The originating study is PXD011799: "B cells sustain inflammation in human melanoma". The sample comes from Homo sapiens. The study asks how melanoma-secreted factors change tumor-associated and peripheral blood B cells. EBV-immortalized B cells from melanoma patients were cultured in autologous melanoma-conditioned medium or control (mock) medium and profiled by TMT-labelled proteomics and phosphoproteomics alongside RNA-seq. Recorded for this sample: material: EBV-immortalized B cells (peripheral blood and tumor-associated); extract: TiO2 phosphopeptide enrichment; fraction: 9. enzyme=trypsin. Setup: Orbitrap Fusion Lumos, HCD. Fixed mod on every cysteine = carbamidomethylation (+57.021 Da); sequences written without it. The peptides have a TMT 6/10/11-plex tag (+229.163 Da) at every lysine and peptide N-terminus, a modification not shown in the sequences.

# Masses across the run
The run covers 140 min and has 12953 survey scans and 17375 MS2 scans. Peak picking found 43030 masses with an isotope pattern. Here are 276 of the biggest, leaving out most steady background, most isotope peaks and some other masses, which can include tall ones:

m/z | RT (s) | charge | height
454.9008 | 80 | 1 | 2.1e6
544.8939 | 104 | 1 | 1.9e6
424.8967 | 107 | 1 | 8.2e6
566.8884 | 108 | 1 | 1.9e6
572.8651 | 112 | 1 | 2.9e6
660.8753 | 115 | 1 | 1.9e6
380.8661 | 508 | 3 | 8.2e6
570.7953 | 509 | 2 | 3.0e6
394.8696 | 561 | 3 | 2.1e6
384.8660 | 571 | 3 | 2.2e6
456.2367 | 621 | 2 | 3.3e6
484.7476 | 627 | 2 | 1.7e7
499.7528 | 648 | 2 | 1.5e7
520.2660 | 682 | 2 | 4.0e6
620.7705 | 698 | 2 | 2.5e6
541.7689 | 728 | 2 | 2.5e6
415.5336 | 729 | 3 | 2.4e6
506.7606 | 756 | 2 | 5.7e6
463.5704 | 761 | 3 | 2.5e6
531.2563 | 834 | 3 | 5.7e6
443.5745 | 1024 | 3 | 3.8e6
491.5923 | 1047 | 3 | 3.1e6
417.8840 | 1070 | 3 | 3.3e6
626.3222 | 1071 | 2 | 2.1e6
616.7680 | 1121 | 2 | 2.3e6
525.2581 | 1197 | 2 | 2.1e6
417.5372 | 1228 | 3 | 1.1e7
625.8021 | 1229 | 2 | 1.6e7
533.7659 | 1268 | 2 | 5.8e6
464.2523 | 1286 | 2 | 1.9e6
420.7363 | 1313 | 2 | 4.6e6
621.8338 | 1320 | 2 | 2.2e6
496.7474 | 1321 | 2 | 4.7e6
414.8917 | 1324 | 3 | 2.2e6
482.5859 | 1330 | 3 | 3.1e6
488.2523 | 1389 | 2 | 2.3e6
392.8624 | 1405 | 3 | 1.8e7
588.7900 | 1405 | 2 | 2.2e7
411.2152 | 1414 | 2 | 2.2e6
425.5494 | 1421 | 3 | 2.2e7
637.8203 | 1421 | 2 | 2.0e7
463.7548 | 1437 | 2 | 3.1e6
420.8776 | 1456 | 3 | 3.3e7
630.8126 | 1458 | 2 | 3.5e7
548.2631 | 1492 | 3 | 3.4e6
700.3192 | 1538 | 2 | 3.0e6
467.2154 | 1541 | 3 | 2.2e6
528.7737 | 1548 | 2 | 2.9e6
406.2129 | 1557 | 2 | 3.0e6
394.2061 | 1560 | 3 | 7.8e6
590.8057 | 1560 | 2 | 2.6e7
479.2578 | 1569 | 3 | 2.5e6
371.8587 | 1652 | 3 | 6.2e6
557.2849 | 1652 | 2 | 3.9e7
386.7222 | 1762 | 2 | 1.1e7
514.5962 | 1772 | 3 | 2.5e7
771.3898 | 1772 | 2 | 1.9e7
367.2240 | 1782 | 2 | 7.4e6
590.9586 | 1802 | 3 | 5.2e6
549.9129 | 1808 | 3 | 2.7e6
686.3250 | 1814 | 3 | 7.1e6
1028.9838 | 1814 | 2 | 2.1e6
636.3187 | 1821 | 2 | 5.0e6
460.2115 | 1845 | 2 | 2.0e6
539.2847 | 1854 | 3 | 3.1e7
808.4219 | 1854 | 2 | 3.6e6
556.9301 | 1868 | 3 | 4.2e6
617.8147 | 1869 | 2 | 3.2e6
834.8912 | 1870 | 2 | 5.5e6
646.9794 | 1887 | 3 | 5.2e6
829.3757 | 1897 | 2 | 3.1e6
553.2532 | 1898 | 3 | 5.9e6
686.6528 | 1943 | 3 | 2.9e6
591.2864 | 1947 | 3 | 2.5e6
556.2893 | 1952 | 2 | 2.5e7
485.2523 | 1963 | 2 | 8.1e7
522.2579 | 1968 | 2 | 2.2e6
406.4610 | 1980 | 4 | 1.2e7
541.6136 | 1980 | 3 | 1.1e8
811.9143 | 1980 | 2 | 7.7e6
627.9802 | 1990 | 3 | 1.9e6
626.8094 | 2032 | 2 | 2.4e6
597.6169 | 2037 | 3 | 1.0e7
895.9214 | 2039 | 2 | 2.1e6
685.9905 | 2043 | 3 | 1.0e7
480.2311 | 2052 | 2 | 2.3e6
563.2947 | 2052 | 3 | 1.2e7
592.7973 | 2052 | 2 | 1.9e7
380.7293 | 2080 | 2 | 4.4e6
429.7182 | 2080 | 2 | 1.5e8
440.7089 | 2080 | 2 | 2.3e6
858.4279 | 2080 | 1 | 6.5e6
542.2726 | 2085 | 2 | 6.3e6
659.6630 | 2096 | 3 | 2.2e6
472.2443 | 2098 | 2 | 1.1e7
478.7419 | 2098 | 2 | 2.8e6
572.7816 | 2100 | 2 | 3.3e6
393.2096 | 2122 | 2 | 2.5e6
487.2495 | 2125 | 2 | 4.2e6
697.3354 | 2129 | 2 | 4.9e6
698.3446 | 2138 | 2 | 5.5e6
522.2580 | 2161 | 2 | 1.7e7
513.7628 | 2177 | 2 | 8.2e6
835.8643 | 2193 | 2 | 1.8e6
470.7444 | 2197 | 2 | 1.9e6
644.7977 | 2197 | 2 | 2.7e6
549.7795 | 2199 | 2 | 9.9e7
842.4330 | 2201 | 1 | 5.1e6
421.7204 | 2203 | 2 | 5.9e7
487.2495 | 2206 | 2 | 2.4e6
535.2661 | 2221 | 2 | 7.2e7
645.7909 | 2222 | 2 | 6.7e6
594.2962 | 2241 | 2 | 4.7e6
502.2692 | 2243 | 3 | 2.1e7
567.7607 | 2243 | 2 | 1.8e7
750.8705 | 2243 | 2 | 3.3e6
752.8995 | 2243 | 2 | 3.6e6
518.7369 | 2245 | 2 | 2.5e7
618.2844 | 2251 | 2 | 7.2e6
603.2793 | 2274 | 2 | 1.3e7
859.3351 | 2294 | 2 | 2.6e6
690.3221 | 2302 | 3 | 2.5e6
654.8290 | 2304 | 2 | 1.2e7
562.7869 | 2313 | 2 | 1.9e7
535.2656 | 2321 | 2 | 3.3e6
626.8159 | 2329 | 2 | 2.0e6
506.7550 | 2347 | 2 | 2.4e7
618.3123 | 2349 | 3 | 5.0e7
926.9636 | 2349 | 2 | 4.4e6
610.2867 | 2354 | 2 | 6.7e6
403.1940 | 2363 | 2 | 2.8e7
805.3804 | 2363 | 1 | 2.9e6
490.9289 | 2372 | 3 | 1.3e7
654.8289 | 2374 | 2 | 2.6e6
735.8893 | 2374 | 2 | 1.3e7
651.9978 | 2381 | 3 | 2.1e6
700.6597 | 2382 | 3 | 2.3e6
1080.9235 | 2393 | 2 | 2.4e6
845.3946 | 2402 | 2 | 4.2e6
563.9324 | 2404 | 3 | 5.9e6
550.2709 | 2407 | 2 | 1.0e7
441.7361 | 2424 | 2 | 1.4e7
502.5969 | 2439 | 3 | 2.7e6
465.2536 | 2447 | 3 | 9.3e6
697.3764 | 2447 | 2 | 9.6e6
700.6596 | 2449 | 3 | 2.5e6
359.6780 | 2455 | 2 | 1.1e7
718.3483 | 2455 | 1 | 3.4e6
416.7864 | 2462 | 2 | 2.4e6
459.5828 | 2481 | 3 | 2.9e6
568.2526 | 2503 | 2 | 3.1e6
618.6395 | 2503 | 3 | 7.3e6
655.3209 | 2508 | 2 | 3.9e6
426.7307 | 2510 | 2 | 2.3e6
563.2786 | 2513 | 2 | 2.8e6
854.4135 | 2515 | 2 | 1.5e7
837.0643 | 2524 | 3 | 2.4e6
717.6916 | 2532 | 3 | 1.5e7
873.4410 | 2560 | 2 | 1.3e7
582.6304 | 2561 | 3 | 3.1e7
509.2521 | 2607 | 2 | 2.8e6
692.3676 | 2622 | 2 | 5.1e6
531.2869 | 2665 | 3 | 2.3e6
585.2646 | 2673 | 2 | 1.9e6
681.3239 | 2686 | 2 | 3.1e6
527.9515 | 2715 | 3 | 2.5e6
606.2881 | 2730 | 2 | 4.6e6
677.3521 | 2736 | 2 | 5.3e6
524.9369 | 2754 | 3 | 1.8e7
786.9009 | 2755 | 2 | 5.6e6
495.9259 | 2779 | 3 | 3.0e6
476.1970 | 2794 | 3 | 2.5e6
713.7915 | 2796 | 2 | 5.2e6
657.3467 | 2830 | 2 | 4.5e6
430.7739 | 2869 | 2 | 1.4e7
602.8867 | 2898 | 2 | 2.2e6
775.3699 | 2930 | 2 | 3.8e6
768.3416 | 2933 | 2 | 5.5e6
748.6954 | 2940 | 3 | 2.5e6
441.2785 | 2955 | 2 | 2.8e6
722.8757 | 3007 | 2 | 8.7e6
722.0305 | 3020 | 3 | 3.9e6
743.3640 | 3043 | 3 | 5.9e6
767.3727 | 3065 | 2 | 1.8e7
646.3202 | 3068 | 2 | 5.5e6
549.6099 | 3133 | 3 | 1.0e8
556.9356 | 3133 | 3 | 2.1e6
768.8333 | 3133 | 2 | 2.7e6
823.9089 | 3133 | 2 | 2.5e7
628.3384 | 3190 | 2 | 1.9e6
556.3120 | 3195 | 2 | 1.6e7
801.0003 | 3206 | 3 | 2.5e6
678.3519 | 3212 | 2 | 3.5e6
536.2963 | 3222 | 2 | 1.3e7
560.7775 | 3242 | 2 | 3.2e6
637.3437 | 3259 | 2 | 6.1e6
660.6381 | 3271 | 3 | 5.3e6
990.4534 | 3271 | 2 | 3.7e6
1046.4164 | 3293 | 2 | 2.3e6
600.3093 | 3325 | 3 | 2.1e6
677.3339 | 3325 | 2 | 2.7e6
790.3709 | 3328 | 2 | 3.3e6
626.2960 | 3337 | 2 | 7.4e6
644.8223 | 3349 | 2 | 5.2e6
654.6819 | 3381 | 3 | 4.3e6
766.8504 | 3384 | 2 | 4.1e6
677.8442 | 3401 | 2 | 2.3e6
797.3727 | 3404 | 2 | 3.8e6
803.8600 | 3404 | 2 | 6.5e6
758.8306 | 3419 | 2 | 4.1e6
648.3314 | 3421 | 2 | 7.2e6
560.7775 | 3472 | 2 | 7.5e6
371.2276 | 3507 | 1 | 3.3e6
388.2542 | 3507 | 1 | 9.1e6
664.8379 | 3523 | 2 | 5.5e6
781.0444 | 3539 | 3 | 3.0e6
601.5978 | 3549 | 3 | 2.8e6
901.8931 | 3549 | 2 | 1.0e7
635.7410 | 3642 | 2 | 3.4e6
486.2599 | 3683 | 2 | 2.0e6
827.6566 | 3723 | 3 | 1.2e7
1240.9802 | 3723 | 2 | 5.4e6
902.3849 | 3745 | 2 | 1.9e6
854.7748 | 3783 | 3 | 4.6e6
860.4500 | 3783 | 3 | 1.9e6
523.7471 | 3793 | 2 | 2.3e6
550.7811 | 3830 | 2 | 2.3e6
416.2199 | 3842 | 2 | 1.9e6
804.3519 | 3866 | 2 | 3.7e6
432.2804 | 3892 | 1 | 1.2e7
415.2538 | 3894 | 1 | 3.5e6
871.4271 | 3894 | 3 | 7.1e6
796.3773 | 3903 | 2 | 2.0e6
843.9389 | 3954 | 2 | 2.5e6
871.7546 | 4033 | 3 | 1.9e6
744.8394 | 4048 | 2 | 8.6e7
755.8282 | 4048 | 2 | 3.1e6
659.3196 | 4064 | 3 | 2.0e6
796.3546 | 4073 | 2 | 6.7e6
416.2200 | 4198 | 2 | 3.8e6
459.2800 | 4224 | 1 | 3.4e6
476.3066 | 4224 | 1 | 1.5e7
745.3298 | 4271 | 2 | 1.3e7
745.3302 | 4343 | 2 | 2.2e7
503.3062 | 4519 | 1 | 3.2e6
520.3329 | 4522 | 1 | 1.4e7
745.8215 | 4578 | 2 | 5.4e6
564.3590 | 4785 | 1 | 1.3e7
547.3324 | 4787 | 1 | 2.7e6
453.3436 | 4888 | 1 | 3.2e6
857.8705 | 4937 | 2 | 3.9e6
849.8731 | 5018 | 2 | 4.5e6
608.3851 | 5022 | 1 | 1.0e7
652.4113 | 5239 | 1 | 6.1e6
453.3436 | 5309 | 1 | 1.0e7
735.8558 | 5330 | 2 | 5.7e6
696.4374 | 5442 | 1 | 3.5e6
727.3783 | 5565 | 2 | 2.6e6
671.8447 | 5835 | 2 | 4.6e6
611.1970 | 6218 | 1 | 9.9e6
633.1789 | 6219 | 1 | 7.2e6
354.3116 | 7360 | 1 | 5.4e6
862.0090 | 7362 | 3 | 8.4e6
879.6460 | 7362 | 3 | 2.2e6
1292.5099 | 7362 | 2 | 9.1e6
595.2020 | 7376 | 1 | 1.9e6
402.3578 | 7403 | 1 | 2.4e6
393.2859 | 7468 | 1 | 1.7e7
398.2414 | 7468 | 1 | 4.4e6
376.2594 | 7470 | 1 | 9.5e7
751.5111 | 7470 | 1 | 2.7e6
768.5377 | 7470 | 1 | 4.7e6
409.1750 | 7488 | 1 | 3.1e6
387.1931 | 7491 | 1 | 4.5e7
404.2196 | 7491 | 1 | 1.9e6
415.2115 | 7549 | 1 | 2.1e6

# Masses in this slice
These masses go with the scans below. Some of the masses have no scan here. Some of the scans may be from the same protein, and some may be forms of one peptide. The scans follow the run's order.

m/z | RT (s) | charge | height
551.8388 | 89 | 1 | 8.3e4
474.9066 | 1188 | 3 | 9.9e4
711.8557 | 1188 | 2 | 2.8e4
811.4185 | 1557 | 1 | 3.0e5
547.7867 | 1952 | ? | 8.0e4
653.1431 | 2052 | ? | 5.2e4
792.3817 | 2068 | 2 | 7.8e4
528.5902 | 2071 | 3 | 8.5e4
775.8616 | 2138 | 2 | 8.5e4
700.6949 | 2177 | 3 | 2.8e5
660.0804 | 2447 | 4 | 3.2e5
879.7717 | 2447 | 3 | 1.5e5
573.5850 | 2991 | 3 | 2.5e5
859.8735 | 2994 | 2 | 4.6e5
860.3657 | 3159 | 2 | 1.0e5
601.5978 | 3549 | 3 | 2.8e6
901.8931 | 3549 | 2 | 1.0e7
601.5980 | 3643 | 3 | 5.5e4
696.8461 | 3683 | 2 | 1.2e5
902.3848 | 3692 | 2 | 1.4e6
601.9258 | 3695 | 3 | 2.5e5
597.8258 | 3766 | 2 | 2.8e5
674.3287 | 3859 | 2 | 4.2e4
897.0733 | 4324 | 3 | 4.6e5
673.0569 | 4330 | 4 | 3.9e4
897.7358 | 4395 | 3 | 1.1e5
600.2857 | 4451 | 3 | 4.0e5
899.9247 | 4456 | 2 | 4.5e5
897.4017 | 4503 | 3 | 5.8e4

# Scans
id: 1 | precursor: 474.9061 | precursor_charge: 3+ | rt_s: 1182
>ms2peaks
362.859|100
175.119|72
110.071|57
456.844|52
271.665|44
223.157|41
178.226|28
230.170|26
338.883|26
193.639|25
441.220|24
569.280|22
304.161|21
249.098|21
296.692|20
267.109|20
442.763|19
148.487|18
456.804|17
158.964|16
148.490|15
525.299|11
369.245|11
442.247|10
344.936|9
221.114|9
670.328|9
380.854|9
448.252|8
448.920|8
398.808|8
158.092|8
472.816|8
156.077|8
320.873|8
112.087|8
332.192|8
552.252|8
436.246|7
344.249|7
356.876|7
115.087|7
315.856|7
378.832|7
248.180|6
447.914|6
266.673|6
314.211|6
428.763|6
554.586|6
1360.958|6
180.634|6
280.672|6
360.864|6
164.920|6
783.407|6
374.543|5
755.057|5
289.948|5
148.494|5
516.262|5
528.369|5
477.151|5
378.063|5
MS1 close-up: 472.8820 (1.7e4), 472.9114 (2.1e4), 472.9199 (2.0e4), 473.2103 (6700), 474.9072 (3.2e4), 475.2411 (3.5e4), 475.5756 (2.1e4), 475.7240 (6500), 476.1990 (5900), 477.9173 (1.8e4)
Matches:
1) RSS(ph)LTQHER: 0.85
2) RS(ph)SLTQHER: 0.10
The peaks do not settle the modification site.
From: Zinc finger protein 90 homolog (ZFP90, Q8TF47)
Fragment annotation (best match): imm(H) at 110.071, imm(R-NH3) at 112.087, y1-NH3 at 158.092, y1 at 175.119, b1(2+) at 193.639, y3(2+) at 221.114, intact tag at 230.170, b3-H3PO4(2+) at 271.665, y2 at 304.161, y3 at 441.220, precursor-H3PO4(3+) at 442.247, b6-H3PO4(2+) at 442.763, y4-NH3 at 552.252, y4 at 569.280, y5 at 670.328, y6 at 783.407

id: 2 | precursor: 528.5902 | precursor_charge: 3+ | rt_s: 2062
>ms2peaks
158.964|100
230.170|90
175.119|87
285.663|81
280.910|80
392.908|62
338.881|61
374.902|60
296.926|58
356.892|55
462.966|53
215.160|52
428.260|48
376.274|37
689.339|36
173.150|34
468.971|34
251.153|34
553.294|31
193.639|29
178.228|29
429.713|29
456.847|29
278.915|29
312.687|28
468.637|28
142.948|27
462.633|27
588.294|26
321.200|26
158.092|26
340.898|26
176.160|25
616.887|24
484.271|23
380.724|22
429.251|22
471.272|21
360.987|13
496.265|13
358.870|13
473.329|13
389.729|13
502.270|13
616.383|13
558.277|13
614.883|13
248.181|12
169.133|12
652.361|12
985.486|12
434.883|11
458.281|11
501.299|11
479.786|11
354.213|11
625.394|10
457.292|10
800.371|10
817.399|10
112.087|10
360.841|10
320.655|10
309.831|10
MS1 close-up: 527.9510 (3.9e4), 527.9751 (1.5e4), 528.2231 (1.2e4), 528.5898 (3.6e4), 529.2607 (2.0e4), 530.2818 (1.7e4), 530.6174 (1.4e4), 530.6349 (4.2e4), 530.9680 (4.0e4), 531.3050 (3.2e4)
Matches:
1) RDS(ph)VQTCGPVR: 0.99
From: Tumor necrosis factor receptor superfamily member 19 (TNFRSF19, Q9NS68)
Fragment annotation: imm(R-NH3) at 112.087, y1-NH3 at 158.092, y1 at 175.119, b1(2+) at 193.639, intact tag at 230.170, b2(2+) at 251.153, b3-H3PO4(2+) at 285.663, y3-NH3 at 354.213, y4 at 428.260, b2-NH3 at 484.271, b2 at 501.299, b8-H3PO4(2+) at 558.277, y5 at 588.294, y6 at 689.339, y7-NH3 at 800.371, y7 at 817.399, y9-H3PO4 at 985.486

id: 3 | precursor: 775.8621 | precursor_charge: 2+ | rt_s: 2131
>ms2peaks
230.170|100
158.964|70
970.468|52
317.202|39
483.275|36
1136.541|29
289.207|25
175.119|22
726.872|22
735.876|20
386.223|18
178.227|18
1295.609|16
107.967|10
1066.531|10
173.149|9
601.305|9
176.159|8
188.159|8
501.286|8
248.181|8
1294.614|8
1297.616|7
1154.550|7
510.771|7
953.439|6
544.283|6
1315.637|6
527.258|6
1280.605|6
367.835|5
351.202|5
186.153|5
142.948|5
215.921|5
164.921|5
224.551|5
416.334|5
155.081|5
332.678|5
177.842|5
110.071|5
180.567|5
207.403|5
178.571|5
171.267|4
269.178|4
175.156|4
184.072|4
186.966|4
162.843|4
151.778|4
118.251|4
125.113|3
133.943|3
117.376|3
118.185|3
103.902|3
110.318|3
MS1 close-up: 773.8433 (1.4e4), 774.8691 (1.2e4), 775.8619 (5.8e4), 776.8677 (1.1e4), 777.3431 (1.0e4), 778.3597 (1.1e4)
Matches:
1) SPS(ph)PGSQGPAGSGR: 0.90
From: Isoform 4 of RNA polymerase II subunit A C-terminal domain phosphatase (CTDP1, Q9Y5B0-4)
Fragment annotation: y1 at 175.119, intact tag at 230.170, a1 at 289.207, b1 at 317.202, b3-H3PO4 at 483.275, y6-NH3 at 527.258, y6 at 544.283, y7 at 601.305, precursor-H3PO4(2+) at 726.872, y11-NH3 at 953.439, y11 at 970.468, y13-H3PO4 at 1136.541

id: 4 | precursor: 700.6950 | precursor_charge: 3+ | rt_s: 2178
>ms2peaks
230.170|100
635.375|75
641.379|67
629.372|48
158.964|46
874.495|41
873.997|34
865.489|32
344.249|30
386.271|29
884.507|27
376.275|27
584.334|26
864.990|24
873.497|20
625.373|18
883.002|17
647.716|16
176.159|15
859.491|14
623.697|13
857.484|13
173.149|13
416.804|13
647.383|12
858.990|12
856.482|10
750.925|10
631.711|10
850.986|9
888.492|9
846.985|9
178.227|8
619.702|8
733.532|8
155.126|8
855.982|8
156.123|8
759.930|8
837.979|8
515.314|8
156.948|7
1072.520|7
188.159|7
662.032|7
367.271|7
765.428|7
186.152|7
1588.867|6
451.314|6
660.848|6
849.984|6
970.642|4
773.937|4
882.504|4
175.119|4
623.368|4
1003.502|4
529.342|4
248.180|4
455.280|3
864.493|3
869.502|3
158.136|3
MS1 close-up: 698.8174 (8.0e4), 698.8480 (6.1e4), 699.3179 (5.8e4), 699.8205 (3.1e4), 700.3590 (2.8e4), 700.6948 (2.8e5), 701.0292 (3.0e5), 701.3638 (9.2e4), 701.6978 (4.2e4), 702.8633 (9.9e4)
Matches:
1) RES(ph)ASSSSS(ph)VKK: 0.50
2) RESAS(ph)SSSS(ph)VKK: 0.10
3) RESASS(ph)SSS(ph)VKK: 0.10
4) RESASSSS(ph)S(ph)VKK: 0.05
The peaks do not settle the modification site.
From: DNA methyltransferase 1-associated protein 1 (DMAP1, Q9NPF5), if the peptide is right
Fragment annotation (best match): intact tag at 230.170, y2(2+) at 367.271, y1 at 376.275, b1 at 386.271, y3(2+) at 416.804, y4-H3PO4(2+) at 451.314, b2 at 515.314, b3-H3PO4 at 584.334, y8-H3PO4(2+) at 625.373, y2 at 733.532, b8-H3PO4 at 1003.502

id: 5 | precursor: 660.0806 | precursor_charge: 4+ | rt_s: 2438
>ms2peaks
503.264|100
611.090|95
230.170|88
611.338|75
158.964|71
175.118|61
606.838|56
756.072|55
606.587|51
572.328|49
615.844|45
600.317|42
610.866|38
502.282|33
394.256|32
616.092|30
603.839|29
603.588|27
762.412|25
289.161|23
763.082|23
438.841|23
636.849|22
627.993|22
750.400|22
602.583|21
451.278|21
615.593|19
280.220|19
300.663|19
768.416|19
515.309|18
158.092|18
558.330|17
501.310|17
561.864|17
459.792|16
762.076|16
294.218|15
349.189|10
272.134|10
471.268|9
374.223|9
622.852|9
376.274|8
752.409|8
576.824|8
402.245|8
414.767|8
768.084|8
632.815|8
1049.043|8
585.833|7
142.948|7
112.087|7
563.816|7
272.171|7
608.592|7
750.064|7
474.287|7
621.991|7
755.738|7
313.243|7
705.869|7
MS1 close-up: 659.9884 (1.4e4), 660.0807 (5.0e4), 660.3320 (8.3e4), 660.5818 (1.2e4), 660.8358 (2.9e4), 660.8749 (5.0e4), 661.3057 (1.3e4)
Matches:
1) KAENQNESS(ph)QGKS(ph)IGGR: 0.50
2) KAENQNES(ph)SQGKS(ph)IGGR: 0.45
The peaks do not settle the modification site.
From: Serine/threonine-protein kinase tousled-like 1 (TLK1, Q9UKI8)
Fragment annotation (best match): imm(R-NH3) at 112.087, y1-NH3 at 158.092, y1 at 175.118, intact tag at 230.170, y3-NH3 at 272.134, y3 at 289.161, b1(2+) at 294.218, b3(2+) at 394.256, y4 at 402.245, y6-H3PO4(2+) at 414.767, b4(2+) at 451.278, y5-H3PO4 at 471.268, b5(2+) at 515.309, b6-NH3(2+) at 563.816, b6(2+) at 572.328, b7(2+) at 636.849

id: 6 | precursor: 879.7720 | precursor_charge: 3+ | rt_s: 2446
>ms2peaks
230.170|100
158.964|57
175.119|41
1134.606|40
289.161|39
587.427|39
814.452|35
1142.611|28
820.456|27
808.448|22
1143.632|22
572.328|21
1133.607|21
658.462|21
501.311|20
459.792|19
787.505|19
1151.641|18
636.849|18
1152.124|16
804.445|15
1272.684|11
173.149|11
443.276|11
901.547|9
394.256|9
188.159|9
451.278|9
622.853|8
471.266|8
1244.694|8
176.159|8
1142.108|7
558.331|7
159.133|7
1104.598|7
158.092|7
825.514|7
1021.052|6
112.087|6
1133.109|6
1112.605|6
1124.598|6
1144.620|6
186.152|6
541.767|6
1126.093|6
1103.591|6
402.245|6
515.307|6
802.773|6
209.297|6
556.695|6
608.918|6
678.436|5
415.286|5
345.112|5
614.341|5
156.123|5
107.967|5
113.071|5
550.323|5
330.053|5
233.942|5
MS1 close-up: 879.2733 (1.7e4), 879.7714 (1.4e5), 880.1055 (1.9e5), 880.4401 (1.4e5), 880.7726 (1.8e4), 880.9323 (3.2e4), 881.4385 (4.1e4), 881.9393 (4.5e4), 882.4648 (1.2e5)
Matches:
1) KAENQNESS(ph)QGKS(ph)IGGR: 0.65
2) KAENQNES(ph)SQGKS(ph)IGGR: 0.35
The peaks do not settle the modification site.
From: Serine/threonine-protein kinase tousled-like 1 (TLK1, Q9UKI8)
Fragment annotation (best match): imm(R-NH3) at 112.087, y1-NH3 at 158.092, y1 at 175.119, intact tag at 230.170, y3 at 289.161, b3(2+) at 394.256, y4 at 402.245, y7-H3PO4(2+) at 443.276, b4(2+) at 451.278, y5-H3PO4 at 471.266, b5(2+) at 515.307, b6(2+) at 572.328, b1 at 587.427, b7(2+) at 636.849, b2 at 658.462, b3 at 787.505, b4 at 901.547, b14-H3PO4(2+) at 1126.093, a7 at 1244.694, b7 at 1272.684

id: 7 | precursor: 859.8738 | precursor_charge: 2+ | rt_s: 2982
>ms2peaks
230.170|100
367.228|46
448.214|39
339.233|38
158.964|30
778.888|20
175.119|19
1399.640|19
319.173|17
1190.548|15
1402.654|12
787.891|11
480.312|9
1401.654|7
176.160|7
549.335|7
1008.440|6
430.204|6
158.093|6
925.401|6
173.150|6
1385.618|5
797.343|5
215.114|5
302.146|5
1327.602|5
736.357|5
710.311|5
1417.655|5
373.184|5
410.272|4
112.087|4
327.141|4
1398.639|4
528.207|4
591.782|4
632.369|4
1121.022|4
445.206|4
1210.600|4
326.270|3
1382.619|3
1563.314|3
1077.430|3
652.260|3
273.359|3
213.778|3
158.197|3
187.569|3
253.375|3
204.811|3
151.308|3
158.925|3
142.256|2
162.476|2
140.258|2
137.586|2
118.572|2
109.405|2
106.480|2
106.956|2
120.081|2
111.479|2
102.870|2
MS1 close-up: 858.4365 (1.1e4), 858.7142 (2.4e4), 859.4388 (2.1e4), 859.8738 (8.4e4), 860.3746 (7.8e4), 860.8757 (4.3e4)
Matches:
1) HLS(ph)M(ox)QSFDESGR: 0.99
From: Ninein (NIN, Q8N4C6)
Fragment annotation: imm(R-NH3) at 112.087, imm(F) at 120.081, y1-NH3 at 158.093, y1 at 175.119, y2-NH3 at 215.114, intact tag at 230.170, y3-NH3 at 302.146, y3 at 319.173, a1 at 339.233, b1 at 367.228, y4-H2O at 430.204, y4 at 448.214, b2 at 480.312, y9-NH3(2+) at 528.207, b3-H3PO4 at 549.335, y6 at 710.311, y7 at 797.343, y8 at 925.401, y9-CH4SO at 1008.440

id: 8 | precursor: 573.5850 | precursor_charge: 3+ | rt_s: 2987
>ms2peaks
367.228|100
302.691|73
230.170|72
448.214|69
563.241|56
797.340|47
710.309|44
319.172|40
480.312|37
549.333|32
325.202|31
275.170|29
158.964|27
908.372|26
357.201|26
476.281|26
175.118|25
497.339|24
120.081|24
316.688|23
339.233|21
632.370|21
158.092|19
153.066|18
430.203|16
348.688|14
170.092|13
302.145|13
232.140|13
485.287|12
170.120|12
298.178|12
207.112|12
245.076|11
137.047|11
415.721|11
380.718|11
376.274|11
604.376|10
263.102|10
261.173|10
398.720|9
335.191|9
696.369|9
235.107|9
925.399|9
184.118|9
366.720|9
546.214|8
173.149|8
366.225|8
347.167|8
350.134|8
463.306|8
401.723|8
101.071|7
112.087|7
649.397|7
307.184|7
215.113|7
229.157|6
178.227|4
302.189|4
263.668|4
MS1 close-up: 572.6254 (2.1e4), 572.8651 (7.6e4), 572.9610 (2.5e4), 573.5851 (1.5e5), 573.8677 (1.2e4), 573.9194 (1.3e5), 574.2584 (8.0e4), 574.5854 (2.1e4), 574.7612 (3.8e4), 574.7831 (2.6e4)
Same neutral mass as scan 7, in a different charge state and at about the same time. Shared peaks include that scan's b1, b2, y1, y3, y4, y6, y7 and y8.
Matches:
1) HLS(ph)M(ox)QSFDESGR: 0.99
From: Ninein (NIN, Q8N4C6)
Fragment annotation: imm(Q) at 101.071, imm(R-NH3) at 112.087, imm(F) at 120.081, y1-NH3 at 158.092, y1 at 175.118, b1(2+) at 184.118, internal-SF-CO at 207.112, y2-NH3 at 215.113, intact tag at 230.170, y2 at 232.140, internal-SF at 235.107, internal-DE at 245.076, internal-FD at 263.102, b3-H3PO4(2+) at 275.170, y3-NH3 at 302.145, y3 at 319.172, a1 at 339.233, b4-H3PO4(2+) at 348.688, internal-SFD at 350.134, b1 at 367.228, y4-H2O at 430.203, y4 at 448.214, b2 at 480.312, y5-NH3 at 546.214, b3-H3PO4 at 549.333, y5 at 563.241, b4-H3PO4 at 696.369, y6 at 710.309, y7 at 797.340, y8-NH3 at 908.372, y8 at 925.399

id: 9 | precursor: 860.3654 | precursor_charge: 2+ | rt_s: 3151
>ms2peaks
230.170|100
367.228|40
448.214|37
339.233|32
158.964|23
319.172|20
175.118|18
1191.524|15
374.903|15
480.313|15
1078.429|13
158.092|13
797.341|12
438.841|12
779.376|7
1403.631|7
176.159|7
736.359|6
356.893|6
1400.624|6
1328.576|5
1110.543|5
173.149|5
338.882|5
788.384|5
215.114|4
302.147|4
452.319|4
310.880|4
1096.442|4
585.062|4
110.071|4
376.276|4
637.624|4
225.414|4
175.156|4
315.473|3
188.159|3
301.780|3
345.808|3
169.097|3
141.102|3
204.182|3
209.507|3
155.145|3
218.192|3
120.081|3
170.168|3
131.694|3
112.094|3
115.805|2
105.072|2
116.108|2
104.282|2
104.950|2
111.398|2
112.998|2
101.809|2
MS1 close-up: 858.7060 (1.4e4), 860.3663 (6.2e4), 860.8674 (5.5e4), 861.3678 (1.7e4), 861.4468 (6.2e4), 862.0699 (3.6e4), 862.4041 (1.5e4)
Matches:
1) HLS(ph)M(ox)QSFDESGR with an M+1 precursor: 0.50
2) HLS(ph)M(ox)Q(deam)SFDESGR: 0.10
Deamidation and a 13C precursor both add about 1 Da.
From: Ninein (NIN, Q8N4C6), if the peptide is right
Fragment annotation (best match): imm(H) at 110.071, imm(F) at 120.081, y1-NH3 at 158.092, y1 at 175.118, y2-NH3 at 215.114, intact tag at 230.170, y3-NH3 at 302.147, y3 at 319.172, a1 at 339.233, b1 at 367.228, y4 at 448.214, a2 at 452.319, b2 at 480.313, y7 at 797.341

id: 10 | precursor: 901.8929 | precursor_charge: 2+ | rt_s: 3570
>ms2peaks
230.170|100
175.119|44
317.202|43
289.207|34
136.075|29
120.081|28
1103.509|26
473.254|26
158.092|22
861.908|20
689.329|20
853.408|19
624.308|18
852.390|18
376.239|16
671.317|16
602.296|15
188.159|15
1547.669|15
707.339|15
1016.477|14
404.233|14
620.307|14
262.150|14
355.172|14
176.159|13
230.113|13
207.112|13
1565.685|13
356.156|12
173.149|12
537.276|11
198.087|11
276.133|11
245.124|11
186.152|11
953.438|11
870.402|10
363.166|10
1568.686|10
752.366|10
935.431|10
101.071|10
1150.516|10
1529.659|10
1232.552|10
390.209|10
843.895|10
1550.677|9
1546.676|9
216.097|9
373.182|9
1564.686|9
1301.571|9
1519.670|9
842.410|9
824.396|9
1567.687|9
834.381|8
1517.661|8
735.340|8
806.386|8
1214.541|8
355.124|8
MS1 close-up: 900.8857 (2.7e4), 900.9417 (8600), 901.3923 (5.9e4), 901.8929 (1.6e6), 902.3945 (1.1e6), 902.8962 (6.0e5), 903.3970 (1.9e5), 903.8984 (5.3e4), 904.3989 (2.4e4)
Matches:
1) SSS(ph)ESYTQSFQSR: 0.90
2) SSSES(ph)YTQSFQSR: 0.05
The peaks do not settle the modification site.
From: Phosphatidylinositol 4-kinase type 2-alpha (PI4K2A, Q9BTU6)
Fragment annotation (best match): imm(Q) at 101.071, imm(F) at 120.081, imm(Y) at 136.075, y1-NH3 at 158.092, y1 at 175.119, internal-QS-H2O at 198.087, internal-QS at 216.097, internal-TQ at 230.113, intact tag at 230.170, y2-NH3 at 245.124, y2 at 262.150, internal-FQ at 276.133, a1 at 289.207, b1 at 317.202, internal-QSF at 363.166, y3-NH3 at 373.182, a2 at 376.239, y3 at 390.209, b2 at 404.233, b3-H3PO4 at 473.254, y4 at 537.276, b4-H3PO4 at 602.296, y5 at 624.308, b5-H3PO4 at 689.329, y6-NH3 at 735.340, y6 at 752.366, b6-H3PO4 at 852.390, y7 at 853.408, b7-H3PO4 at 953.438, y8 at 1016.477, y9 at 1103.509, y10-H2O at 1214.541, y10 at 1232.552, y11-H3PO4 at 1301.571

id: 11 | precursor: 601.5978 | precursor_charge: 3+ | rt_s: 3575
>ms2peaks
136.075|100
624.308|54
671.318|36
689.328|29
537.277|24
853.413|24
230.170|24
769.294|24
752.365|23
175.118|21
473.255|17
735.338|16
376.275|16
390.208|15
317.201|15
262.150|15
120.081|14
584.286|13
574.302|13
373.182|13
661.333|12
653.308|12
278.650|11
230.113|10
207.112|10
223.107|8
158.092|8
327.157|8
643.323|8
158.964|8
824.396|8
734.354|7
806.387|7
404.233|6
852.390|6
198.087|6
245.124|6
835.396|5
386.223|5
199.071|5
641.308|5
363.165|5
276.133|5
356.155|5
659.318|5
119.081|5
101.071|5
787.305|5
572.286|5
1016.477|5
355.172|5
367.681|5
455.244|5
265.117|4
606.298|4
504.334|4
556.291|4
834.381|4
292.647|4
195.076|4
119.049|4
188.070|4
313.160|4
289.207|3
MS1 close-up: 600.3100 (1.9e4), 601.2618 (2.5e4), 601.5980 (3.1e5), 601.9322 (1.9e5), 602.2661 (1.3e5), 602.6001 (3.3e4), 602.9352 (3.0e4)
The same neutral mass as scan 10, in a different charge state and at about the same time. Recurring here: that scan's y1, y2, y3, y4, y5, y6, y7 and y8.
Matches:
1) SSS(ph)ESYTQSFQSR: 0.90
From: Phosphatidylinositol 4-kinase type 2-alpha (PI4K2A, Q9BTU6)
Fragment annotation: imm(Q) at 101.071, imm(F) at 120.081, imm(Y) at 136.075, y1-NH3 at 158.092, y1 at 175.118, internal-TQ at 230.113, intact tag at 230.170, y2-NH3 at 245.124, y2 at 262.150, internal-YT at 265.117, internal-FQ at 276.133, a1 at 289.207, b1 at 317.201, internal-QSF at 363.165, y6-H2O(2+) at 367.681, y3-NH3 at 373.182, b2-H2O at 386.223, y3 at 390.208, b2 at 404.233, b3-H3PO4 at 473.255, y4 at 537.277, y5-H2O at 606.298, y5 at 624.308, b5-H3PO4 at 689.328, y6-H2O at 734.354, y6-NH3 at 735.338, y6 at 752.365, b5-H2O at 769.294, b5 at 787.305, y7-H2O at 835.396, b6-H3PO4 at 852.390, y7 at 853.413, y8 at 1016.477

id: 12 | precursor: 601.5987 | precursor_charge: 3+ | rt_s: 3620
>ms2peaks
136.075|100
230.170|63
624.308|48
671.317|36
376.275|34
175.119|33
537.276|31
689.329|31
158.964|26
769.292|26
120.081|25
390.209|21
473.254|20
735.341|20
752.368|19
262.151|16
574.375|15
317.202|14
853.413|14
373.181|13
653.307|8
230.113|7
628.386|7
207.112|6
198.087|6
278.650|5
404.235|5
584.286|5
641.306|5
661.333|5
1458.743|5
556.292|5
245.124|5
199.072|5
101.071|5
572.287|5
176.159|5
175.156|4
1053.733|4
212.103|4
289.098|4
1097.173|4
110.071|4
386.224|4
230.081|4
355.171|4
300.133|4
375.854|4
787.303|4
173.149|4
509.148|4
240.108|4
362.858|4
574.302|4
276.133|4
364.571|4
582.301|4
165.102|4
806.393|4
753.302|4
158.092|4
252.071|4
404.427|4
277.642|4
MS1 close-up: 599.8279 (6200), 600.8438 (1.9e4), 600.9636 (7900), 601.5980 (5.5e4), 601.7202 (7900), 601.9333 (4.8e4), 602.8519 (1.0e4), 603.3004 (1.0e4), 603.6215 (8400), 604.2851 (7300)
Same precursor as scan 11. Shared peaks include scan 11's b5, y1, y2, y3, y4, y5, y6 and y7.
Matches:
1) SSS(ph)ESYTQSFQSR: 0.90
2) SSSES(ph)YTQSFQSR: 0.05
The peaks do not settle the modification site.
From: Phosphatidylinositol 4-kinase type 2-alpha (PI4K2A, Q9BTU6)
Fragment annotation (best match): imm(Q) at 101.071, imm(F) at 120.081, imm(Y) at 136.075, y1-NH3 at 158.092, y1 at 175.119, internal-TQ-H2O at 212.103, internal-TQ at 230.113, intact tag at 230.170, y2-NH3 at 245.124, y2 at 262.151, internal-FQ at 276.133, b1 at 317.202, y3-NH3 at 373.181, b2-H2O at 386.224, y3 at 390.209, b2 at 404.235, b3-H3PO4 at 473.254, y4 at 537.276, y5 at 624.308, b5-H3PO4 at 689.329, y6-NH3 at 735.341, y6 at 752.368, b5-H2O at 769.292, b5 at 787.303, y7 at 853.413

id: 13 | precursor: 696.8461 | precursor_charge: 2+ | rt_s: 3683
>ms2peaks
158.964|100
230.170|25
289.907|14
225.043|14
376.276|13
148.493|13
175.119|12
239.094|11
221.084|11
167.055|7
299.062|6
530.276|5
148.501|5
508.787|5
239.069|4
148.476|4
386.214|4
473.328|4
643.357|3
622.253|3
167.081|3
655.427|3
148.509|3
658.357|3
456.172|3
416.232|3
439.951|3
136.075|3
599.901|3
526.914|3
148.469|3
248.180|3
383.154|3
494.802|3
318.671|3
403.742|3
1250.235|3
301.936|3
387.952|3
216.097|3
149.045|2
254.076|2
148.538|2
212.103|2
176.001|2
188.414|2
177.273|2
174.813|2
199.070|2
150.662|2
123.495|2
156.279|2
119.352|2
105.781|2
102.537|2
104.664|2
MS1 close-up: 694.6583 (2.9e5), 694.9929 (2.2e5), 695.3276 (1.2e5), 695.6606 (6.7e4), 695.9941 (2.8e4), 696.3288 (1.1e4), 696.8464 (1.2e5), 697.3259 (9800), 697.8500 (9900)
Matches: no peptide assigned

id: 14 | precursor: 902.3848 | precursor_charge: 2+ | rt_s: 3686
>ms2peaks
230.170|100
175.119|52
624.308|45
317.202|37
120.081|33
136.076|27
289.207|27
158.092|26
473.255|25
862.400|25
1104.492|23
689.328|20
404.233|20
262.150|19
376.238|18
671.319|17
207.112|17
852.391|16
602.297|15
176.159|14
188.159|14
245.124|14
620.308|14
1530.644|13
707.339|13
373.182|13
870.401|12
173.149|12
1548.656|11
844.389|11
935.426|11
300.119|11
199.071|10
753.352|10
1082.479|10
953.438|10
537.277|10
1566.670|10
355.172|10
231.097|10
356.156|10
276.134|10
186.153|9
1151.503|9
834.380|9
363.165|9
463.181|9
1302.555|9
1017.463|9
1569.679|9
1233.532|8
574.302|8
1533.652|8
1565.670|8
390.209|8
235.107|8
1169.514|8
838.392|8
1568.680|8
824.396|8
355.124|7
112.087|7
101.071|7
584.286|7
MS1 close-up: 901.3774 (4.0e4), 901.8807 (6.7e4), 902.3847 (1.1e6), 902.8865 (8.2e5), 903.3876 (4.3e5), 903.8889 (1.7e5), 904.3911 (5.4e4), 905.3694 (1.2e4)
Relative to scan 12, the neutral mass is about 0.98 Da heavier. Shared peaks include that scan's b1, b2, y1, y2, y3, y4 and y5. Shifted by that mass: that scan's y6 to 753.352.
Matches:
1) SSSESYT(ph)Q(deam)SFQSR: 0.90
From: Phosphatidylinositol 4-kinase type 2-alpha (PI4K2A, Q9BTU6)
Fragment annotation: imm(Q) at 101.071, imm(R-NH3) at 112.087, imm(F) at 120.081, imm(Y) at 136.076, y1-NH3 at 158.092, y1 at 175.119, internal-SF-CO at 207.112, intact tag at 230.170, internal-SF at 235.107, y2-NH3 at 245.124, y2 at 262.150, internal-FQ at 276.134, a1 at 289.207, b1 at 317.202, internal-SFQ at 363.165, y3-NH3 at 373.182, a2 at 376.238, y3 at 390.209, b2 at 404.233, b3-H2O at 473.255, y4 at 537.277, b4-H2O at 602.297, b4 at 620.308, y5 at 624.308, b5-H2O at 689.328, b5 at 707.339, y6 at 753.352, b6-H2O at 852.391, b6 at 870.401, b7-H3PO4 at 953.438, b8-H3PO4 at 1082.479, b9-H3PO4 at 1169.514, y11-H3PO4 at 1302.555

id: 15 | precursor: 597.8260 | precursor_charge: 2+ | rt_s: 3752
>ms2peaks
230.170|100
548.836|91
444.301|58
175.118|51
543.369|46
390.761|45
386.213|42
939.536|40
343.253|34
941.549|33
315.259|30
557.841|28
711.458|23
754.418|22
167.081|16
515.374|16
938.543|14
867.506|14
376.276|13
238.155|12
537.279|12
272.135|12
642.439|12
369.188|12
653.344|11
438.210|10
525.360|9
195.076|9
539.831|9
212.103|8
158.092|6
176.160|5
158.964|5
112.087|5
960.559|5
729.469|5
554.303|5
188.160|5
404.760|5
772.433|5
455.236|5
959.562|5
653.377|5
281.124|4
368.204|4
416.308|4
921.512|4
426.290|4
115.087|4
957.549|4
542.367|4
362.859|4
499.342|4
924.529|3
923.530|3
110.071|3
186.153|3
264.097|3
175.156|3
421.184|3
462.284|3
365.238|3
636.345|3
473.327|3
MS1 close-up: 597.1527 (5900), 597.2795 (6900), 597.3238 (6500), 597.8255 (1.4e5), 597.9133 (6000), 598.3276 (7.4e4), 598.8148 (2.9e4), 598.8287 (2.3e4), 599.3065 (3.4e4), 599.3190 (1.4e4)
Matches:
1) LTVVS(ph)PNR: 0.99
From: HUWE1-associated protein modifying stress responses 1 (HAPSTR1, Q14CZ0)
Fragment annotation: imm(R-NH3) at 112.087, y1-NH3 at 158.092, y1 at 175.118, internal-PN at 212.103, intact tag at 230.170, y2-NH3 at 272.135, a1 at 315.259, b1 at 343.253, y3-H2O at 368.204, y3-NH3 at 369.188, y3 at 386.213, a2 at 416.308, b2-H2O at 426.290, b2 at 444.301, y4-H3PO4 at 455.236, a3 at 515.374, b3-H2O at 525.360, b3 at 543.369, precursor-H3PO4(2+) at 548.836, y5-H3PO4 at 554.303, b4 at 642.439, y6-H3PO4 at 653.377, b5-H3PO4 at 711.458, y7-H3PO4 at 754.418

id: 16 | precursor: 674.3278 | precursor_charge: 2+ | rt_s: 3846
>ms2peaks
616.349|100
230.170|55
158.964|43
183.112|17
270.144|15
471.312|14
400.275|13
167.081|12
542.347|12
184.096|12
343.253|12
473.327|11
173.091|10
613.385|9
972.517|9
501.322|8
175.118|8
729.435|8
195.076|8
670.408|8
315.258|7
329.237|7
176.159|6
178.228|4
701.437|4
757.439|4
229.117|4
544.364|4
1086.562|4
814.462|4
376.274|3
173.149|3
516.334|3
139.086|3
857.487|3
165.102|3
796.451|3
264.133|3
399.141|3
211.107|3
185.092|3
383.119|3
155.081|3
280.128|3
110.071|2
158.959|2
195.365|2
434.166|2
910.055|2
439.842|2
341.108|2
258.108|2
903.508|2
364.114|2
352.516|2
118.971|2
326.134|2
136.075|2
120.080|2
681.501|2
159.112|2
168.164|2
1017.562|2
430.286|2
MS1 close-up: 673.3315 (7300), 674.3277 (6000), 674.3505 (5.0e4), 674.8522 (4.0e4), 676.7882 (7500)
Matches:
1) VAAAAGSGPS(ph)PPG: 0.99
From: Phosphatidylinositol 4-kinase type 2-alpha (PI4K2A, Q9BTU6)
Fragment annotation: y2-H2O at 155.081, y2 at 173.091, intact tag at 230.170, y3 at 270.144, b1 at 329.237, b2 at 400.275, b3 at 471.312, b4 at 542.347, b5 at 613.385, b6 at 670.408, b7 at 757.439, b8-H2O at 796.451, b8 at 814.462

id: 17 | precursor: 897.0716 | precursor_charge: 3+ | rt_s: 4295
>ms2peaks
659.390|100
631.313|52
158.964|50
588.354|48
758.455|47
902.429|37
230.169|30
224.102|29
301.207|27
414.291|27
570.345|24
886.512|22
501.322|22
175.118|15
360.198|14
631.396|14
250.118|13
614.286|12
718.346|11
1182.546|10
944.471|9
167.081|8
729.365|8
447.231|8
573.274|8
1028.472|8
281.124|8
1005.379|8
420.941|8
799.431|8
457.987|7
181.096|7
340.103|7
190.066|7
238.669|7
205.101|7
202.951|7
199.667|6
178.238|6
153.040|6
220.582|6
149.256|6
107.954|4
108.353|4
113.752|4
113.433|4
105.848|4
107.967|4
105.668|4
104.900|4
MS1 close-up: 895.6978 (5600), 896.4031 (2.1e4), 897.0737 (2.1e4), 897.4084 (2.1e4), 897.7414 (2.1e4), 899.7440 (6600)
Matches:
1) ALSSAVQAS(ph)PTSPGGS(ph)PSSPSSGQR: 0.70
2) ALSSAVQASPTS(ph)PGGS(ph)PSSPSSGQR: 0.15
3) ALSSAVQAS(ph)PTS(ph)PGGSPSSPSSGQR: 0.05
The peaks do not settle the modification site.
From: Histone-lysine N-methyltransferase 2A (KMT2A, Q03164)
Fragment annotation (best match): y1 at 175.118, intact tag at 230.169, b1 at 301.207, y3 at 360.198, b2 at 414.291, y4 at 447.231, b3 at 501.322, b4-H2O at 570.345, b4 at 588.354, y6-NH3 at 614.286, y6 at 631.313, a5 at 631.396, b5 at 659.390, y7 at 718.346, b6 at 758.455, b7 at 886.512, y9 at 902.429, y11-H3PO4 at 1028.472, y13-H3PO4 at 1182.546

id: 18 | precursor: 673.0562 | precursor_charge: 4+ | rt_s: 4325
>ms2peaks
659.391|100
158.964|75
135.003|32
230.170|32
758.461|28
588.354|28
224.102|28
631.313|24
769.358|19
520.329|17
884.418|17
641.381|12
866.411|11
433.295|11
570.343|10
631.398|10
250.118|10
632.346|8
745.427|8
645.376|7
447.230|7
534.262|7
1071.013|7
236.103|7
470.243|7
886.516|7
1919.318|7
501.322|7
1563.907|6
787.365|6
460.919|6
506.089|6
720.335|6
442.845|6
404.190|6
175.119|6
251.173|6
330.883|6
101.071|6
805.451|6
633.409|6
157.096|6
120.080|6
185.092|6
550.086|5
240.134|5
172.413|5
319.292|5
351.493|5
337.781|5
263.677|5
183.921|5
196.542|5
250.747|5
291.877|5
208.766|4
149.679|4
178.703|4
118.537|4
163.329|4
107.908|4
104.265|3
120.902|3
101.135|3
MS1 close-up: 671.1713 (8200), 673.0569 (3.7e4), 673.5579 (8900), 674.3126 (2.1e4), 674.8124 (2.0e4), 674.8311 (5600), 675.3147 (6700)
Matches:
1) ALSSAVQAS(ph)PTSPGGSPSS(ph)PSSGQR: 0.35
2) ALSSAVQASPTSPGGS(ph)PSS(ph)PSSGQR: 0.20
3) ALSSAVQASPTS(ph)PGGSPSS(ph)PSSGQR: 0.15
4) ALSSAVQAS(ph)PTSPGGSPS(ph)SPSSGQR: 0.05
The peaks do not settle the modification site.
From: Histone-lysine N-methyltransferase 2A (KMT2A, Q03164), if the peptide is right
Fragment annotation (best match): imm(Q) at 101.071, y1 at 175.119, intact tag at 230.170, y4 at 447.230, b3 at 501.322, y5 at 534.262, b4-H2O at 570.343, b4 at 588.354, y6 at 631.313, a5 at 631.398, b5-H2O at 641.381, b5 at 659.391, b6 at 758.461, y8-H3PO4 at 787.365, y9-H3PO4 at 884.418, b7 at 886.516

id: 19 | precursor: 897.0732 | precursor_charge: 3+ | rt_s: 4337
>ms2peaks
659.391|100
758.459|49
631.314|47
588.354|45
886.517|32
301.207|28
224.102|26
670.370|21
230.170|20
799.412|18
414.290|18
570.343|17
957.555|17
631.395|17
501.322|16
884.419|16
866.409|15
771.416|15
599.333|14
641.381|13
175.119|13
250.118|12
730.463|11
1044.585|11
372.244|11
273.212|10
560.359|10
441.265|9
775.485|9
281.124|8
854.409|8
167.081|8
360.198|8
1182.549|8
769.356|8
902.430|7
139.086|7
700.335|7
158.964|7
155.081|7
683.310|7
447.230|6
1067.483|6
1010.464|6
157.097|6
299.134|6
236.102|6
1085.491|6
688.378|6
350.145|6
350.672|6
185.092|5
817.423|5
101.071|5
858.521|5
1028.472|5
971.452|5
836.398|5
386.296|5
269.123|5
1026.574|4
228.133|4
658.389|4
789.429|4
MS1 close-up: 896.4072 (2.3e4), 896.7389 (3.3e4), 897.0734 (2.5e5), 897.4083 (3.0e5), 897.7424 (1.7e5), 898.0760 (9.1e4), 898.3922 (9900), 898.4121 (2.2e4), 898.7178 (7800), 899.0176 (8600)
Matches:
1) ALSSAVQASPTS(ph)PGGSPSS(ph)PSSGQR: 0.75
2) ALSSAVQASPT(ph)SPGGSPSS(ph)PSSGQR: 0.10
3) ALSSAVQASPTS(ph)PGGS(ph)PSSPSSGQR: 0.05
4) ALSSAVQAS(ph)PTSPGGSPSS(ph)PSSGQR: 0.05
The peaks do not settle the modification site.
From: Histone-lysine N-methyltransferase 2A (KMT2A, Q03164)
Fragment annotation (best match): imm(Q) at 101.071, internal-PG at 155.081, internal-SP-CO at 157.097, internal-SP-H2O at 167.081, y1 at 175.119, internal-SP at 185.092, internal-VQ at 228.133, intact tag at 230.170, a1 at 273.212, internal-PGGS at 299.134, b1 at 301.207, y7-H3PO4(2+) at 350.672, y3 at 360.198, a2 at 386.296, b2 at 414.290, y4 at 447.230, b3 at 501.322, a4 at 560.359, b4-H2O at 570.343, b4 at 588.354, y6 at 631.314, a5 at 631.395, b5-H2O at 641.381, b5 at 659.391, y7-H3PO4 at 700.335, a6 at 730.463, b6 at 758.459, a7 at 858.521, y9-H3PO4 at 884.419, b7 at 886.517, b8 at 957.555, y10-H3PO4 at 971.452, b9-H2O at 1026.574, y11-H3PO4 at 1028.472, b9 at 1044.585, y12-H3PO4 at 1085.491, y13-H3PO4 at 1182.549

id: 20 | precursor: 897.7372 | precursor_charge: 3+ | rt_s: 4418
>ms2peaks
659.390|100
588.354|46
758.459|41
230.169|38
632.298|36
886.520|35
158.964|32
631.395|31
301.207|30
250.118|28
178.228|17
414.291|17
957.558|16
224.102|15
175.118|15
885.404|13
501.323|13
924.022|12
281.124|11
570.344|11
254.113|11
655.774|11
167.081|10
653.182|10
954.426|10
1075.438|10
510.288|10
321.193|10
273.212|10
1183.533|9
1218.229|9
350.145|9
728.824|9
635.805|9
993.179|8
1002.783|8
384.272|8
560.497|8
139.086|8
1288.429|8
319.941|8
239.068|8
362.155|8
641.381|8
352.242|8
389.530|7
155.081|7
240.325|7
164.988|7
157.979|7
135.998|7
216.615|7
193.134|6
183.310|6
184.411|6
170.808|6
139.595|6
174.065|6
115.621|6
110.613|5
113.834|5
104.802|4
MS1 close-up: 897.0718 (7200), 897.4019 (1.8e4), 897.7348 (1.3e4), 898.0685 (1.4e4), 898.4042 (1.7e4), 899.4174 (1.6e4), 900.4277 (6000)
Matches:
1) ALSSAVQAS(ph)PT(ph)SPGGSPSSPSSGQ(deam)R with an M+1 precursor: 0.65
2) ALSSAVQAS(ph)PTS(ph)PGGSPSSPSSGQR with an M+2 precursor: 0.10
From: Histone-lysine N-methyltransferase 2A (KMT2A, Q03164), if the peptide is right
Fragment annotation (best match): internal-PG at 155.081, y1 at 175.118, intact tag at 230.169, a1 at 273.212, b1 at 301.207, b2 at 414.291, b3 at 501.323, b4-H2O at 570.344, b4 at 588.354, a5 at 631.395, y6 at 632.298, b5-H2O at 641.381, b5 at 659.390, b6 at 758.459, y9-H2O at 885.404, b7 at 886.520, b8 at 957.558, y13-H2O at 1183.533

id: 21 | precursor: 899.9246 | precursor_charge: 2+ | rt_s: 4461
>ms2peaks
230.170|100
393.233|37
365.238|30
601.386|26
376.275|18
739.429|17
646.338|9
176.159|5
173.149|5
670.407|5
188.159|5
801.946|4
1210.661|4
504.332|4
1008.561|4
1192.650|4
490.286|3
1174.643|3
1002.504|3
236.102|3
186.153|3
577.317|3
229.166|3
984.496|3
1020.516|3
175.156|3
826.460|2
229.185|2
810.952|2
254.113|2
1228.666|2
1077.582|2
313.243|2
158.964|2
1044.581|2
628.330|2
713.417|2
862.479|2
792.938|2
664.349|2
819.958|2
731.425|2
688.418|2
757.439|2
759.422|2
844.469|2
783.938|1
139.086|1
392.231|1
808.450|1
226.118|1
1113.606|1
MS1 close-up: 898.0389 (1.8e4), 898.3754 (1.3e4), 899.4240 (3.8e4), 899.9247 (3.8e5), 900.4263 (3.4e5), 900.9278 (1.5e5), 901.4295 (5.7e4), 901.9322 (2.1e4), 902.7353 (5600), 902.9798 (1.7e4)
Matches:
1) YPSS(ph)ISS(ph)SPQK: 0.35
2) YPSS(ph)ISSS(ph)PQK: 0.20
3) YPSSIS(ph)S(ph)SPQK: 0.10
4) YPSS(ph)IS(ph)SSPQK: 0.10
The peaks do not settle the modification site.
From: Ubiquitin-associated protein 2-like (UBAP2L, Q14157), if the peptide is right
Fragment annotation (best match): internal-PQ at 226.118, intact tag at 230.170, a1 at 365.238, y1 at 376.275, b1 at 393.233, b2 at 490.286, y2 at 504.332, b3 at 577.317, y3 at 601.386, b4-H3PO4 at 646.338, y4-H2O at 670.407, y4 at 688.418, y5-H3PO4 at 757.439, b5-H3PO4 at 759.422, y6-H3PO4 at 844.469

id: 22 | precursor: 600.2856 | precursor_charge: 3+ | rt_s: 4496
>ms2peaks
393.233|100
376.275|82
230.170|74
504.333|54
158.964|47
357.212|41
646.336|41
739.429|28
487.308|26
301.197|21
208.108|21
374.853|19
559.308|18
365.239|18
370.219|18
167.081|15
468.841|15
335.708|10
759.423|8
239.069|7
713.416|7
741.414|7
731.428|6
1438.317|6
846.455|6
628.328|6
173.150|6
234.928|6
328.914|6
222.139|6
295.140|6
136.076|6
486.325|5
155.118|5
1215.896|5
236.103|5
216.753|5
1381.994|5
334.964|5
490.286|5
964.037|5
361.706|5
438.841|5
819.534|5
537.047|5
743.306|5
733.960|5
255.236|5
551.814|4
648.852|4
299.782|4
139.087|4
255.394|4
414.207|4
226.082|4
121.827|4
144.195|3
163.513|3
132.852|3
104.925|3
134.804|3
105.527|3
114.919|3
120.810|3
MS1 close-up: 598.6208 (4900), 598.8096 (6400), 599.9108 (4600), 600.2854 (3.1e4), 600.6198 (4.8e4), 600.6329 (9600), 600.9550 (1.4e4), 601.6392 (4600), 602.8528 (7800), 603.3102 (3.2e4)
Matches:
1) YPS(ph)SISSS(ph)PQK: 0.45
2) YPSS(ph)ISSS(ph)PQK: 0.30
3) YPSSIS(ph)SS(ph)PQK: 0.10
4) YPS(ph)SISS(ph)SPQK: 0.05
The peaks do not settle the modification site.
From: Ubiquitin-associated protein 2-like (UBAP2L, Q14157)
Fragment annotation (best match): imm(Y) at 136.076, intact tag at 230.170, y3(2+) at 301.197, y4-H3PO4(2+) at 335.708, a1 at 365.239, y1 at 376.275, b1 at 393.233, y2-H2O at 486.325, y2-NH3 at 487.308, b2 at 490.286, y2 at 504.333, b3-H3PO4 at 559.308, b4-H3PO4 at 646.336, b5-H3PO4 at 759.423, b6-H3PO4 at 846.455

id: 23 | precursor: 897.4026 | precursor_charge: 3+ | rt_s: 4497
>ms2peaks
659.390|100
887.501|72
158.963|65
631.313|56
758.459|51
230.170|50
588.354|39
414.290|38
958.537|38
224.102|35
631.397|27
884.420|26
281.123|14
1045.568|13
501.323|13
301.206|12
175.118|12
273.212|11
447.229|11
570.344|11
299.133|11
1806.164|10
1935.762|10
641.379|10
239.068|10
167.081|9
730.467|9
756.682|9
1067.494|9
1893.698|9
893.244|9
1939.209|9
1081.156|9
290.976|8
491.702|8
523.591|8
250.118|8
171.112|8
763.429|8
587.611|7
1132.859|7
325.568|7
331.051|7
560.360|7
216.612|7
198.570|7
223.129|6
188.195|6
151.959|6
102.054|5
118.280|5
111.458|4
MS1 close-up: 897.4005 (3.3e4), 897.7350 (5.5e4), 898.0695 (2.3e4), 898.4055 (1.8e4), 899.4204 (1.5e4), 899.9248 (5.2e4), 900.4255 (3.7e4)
Matches:
1) ALSSAVQ(deam)AS(ph)PTSPGGSPS(ph)SPSSGQR: 0.90
From: Histone-lysine N-methyltransferase 2A (KMT2A, Q03164)
Fragment annotation: internal-AV at 171.112, y1 at 175.118, intact tag at 230.170, a1 at 273.212, internal-SPGG at 299.133, b1 at 301.206, b2 at 414.290, y4 at 447.229, y9(2+) at 491.702, b3 at 501.323, a4 at 560.360, b4-H2O at 570.344, b4 at 588.354, y6 at 631.313, a5 at 631.397, b5-H2O at 641.379, b5 at 659.390, a6 at 730.467, b6 at 758.459, y9-H3PO4 at 884.420, b7 at 887.501, b8 at 958.537

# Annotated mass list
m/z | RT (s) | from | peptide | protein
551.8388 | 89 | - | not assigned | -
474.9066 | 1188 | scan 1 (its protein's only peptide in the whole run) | RSS(ph)LTQHER (site uncertain) | ZFP90 (rests on one peptide)
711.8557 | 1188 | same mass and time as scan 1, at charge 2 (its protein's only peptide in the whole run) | RSS(ph)LTQHER (site uncertain) | ZFP90 (rests on one peptide)
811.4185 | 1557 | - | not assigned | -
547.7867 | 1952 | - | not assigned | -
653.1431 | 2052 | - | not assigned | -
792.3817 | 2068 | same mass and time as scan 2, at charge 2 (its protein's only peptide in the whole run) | RDS(ph)VQTCGPVR | TNFRSF19 (rests on one peptide)
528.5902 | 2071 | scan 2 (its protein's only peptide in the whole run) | RDS(ph)VQTCGPVR | TNFRSF19 (rests on one peptide)
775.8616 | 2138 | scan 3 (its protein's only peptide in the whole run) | SPS(ph)PGSQGPAGSGR | CTDP1 (rests on one peptide)
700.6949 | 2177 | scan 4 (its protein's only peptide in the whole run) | RES(ph)ASSSSS(ph)VKK (only a guess) | DMAP1, if the peptide is right (rests on one peptide)
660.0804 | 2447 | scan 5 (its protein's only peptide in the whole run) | KAENQNESS(ph)QGKS(ph)IGGR (site uncertain) | TLK1 (rests on one peptide)
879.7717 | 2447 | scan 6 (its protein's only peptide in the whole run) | KAENQNESS(ph)QGKS(ph)IGGR (site uncertain) | TLK1 (rests on one peptide)
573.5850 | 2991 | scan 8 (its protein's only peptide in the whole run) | HLS(ph)M(ox)QSFDESGR | NIN (rests on one peptide)
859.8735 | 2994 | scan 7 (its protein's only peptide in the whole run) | HLS(ph)M(ox)QSFDESGR | NIN (rests on one peptide)
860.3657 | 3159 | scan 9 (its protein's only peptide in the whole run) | HLS(ph)M(ox)QSFDESGR with an M+1 precursor (uncertain) | NIN, if the peptide is right (rests on one peptide)
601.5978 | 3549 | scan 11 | SSS(ph)ESYTQSFQSR | PI4K2A
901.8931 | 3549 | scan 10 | SSS(ph)ESYTQSFQSR (site uncertain) | PI4K2A
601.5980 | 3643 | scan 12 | SSS(ph)ESYTQSFQSR (site uncertain) | PI4K2A
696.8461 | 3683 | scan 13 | not assigned | -
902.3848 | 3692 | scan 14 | SSSESYT(ph)Q(deam)SFQSR | PI4K2A
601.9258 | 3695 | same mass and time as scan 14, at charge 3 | SSSESYT(ph)Q(deam)SFQSR | PI4K2A
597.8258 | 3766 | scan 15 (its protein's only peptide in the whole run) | LTVVS(ph)PNR | HAPSTR1 (rests on one peptide)
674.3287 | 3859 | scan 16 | VAAAAGSGPS(ph)PPG | PI4K2A
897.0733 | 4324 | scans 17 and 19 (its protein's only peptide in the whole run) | ALSSAVQASPTS(ph)PGGSPSS(ph)PSSGQR (site uncertain) | KMT2A (rests on one peptide)
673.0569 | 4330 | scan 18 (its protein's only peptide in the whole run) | ALSSAVQAS(ph)PTSPGGSPSS(ph)PSSGQR (only a guess) | KMT2A, if the peptide is right (rests on one peptide)
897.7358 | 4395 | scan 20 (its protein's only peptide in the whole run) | ALSSAVQAS(ph)PT(ph)SPGGSPSSPSSGQ(deam)R with an M+1 precursor (uncertain) | KMT2A, if the peptide is right (rests on one peptide)
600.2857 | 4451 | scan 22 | YPS(ph)SISSS(ph)PQK (site uncertain) | UBAP2L
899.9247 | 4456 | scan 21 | YPSS(ph)ISS(ph)SPQK (only a guess) | UBAP2L, if the peptide is right
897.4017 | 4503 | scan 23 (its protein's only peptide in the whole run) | ALSSAVQ(deam)AS(ph)PTSPGGSPS(ph)SPSSGQR | KMT2A (rests on one peptide)

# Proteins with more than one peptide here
- Scans 10, 11, 12, 14 and 16: 2 peptides of Phosphatidylinositol 4-kinase type 2-alpha (PI4K2A, Q9BTU6). These scans cover residues 38-50 and 460-472 of its 479 residues.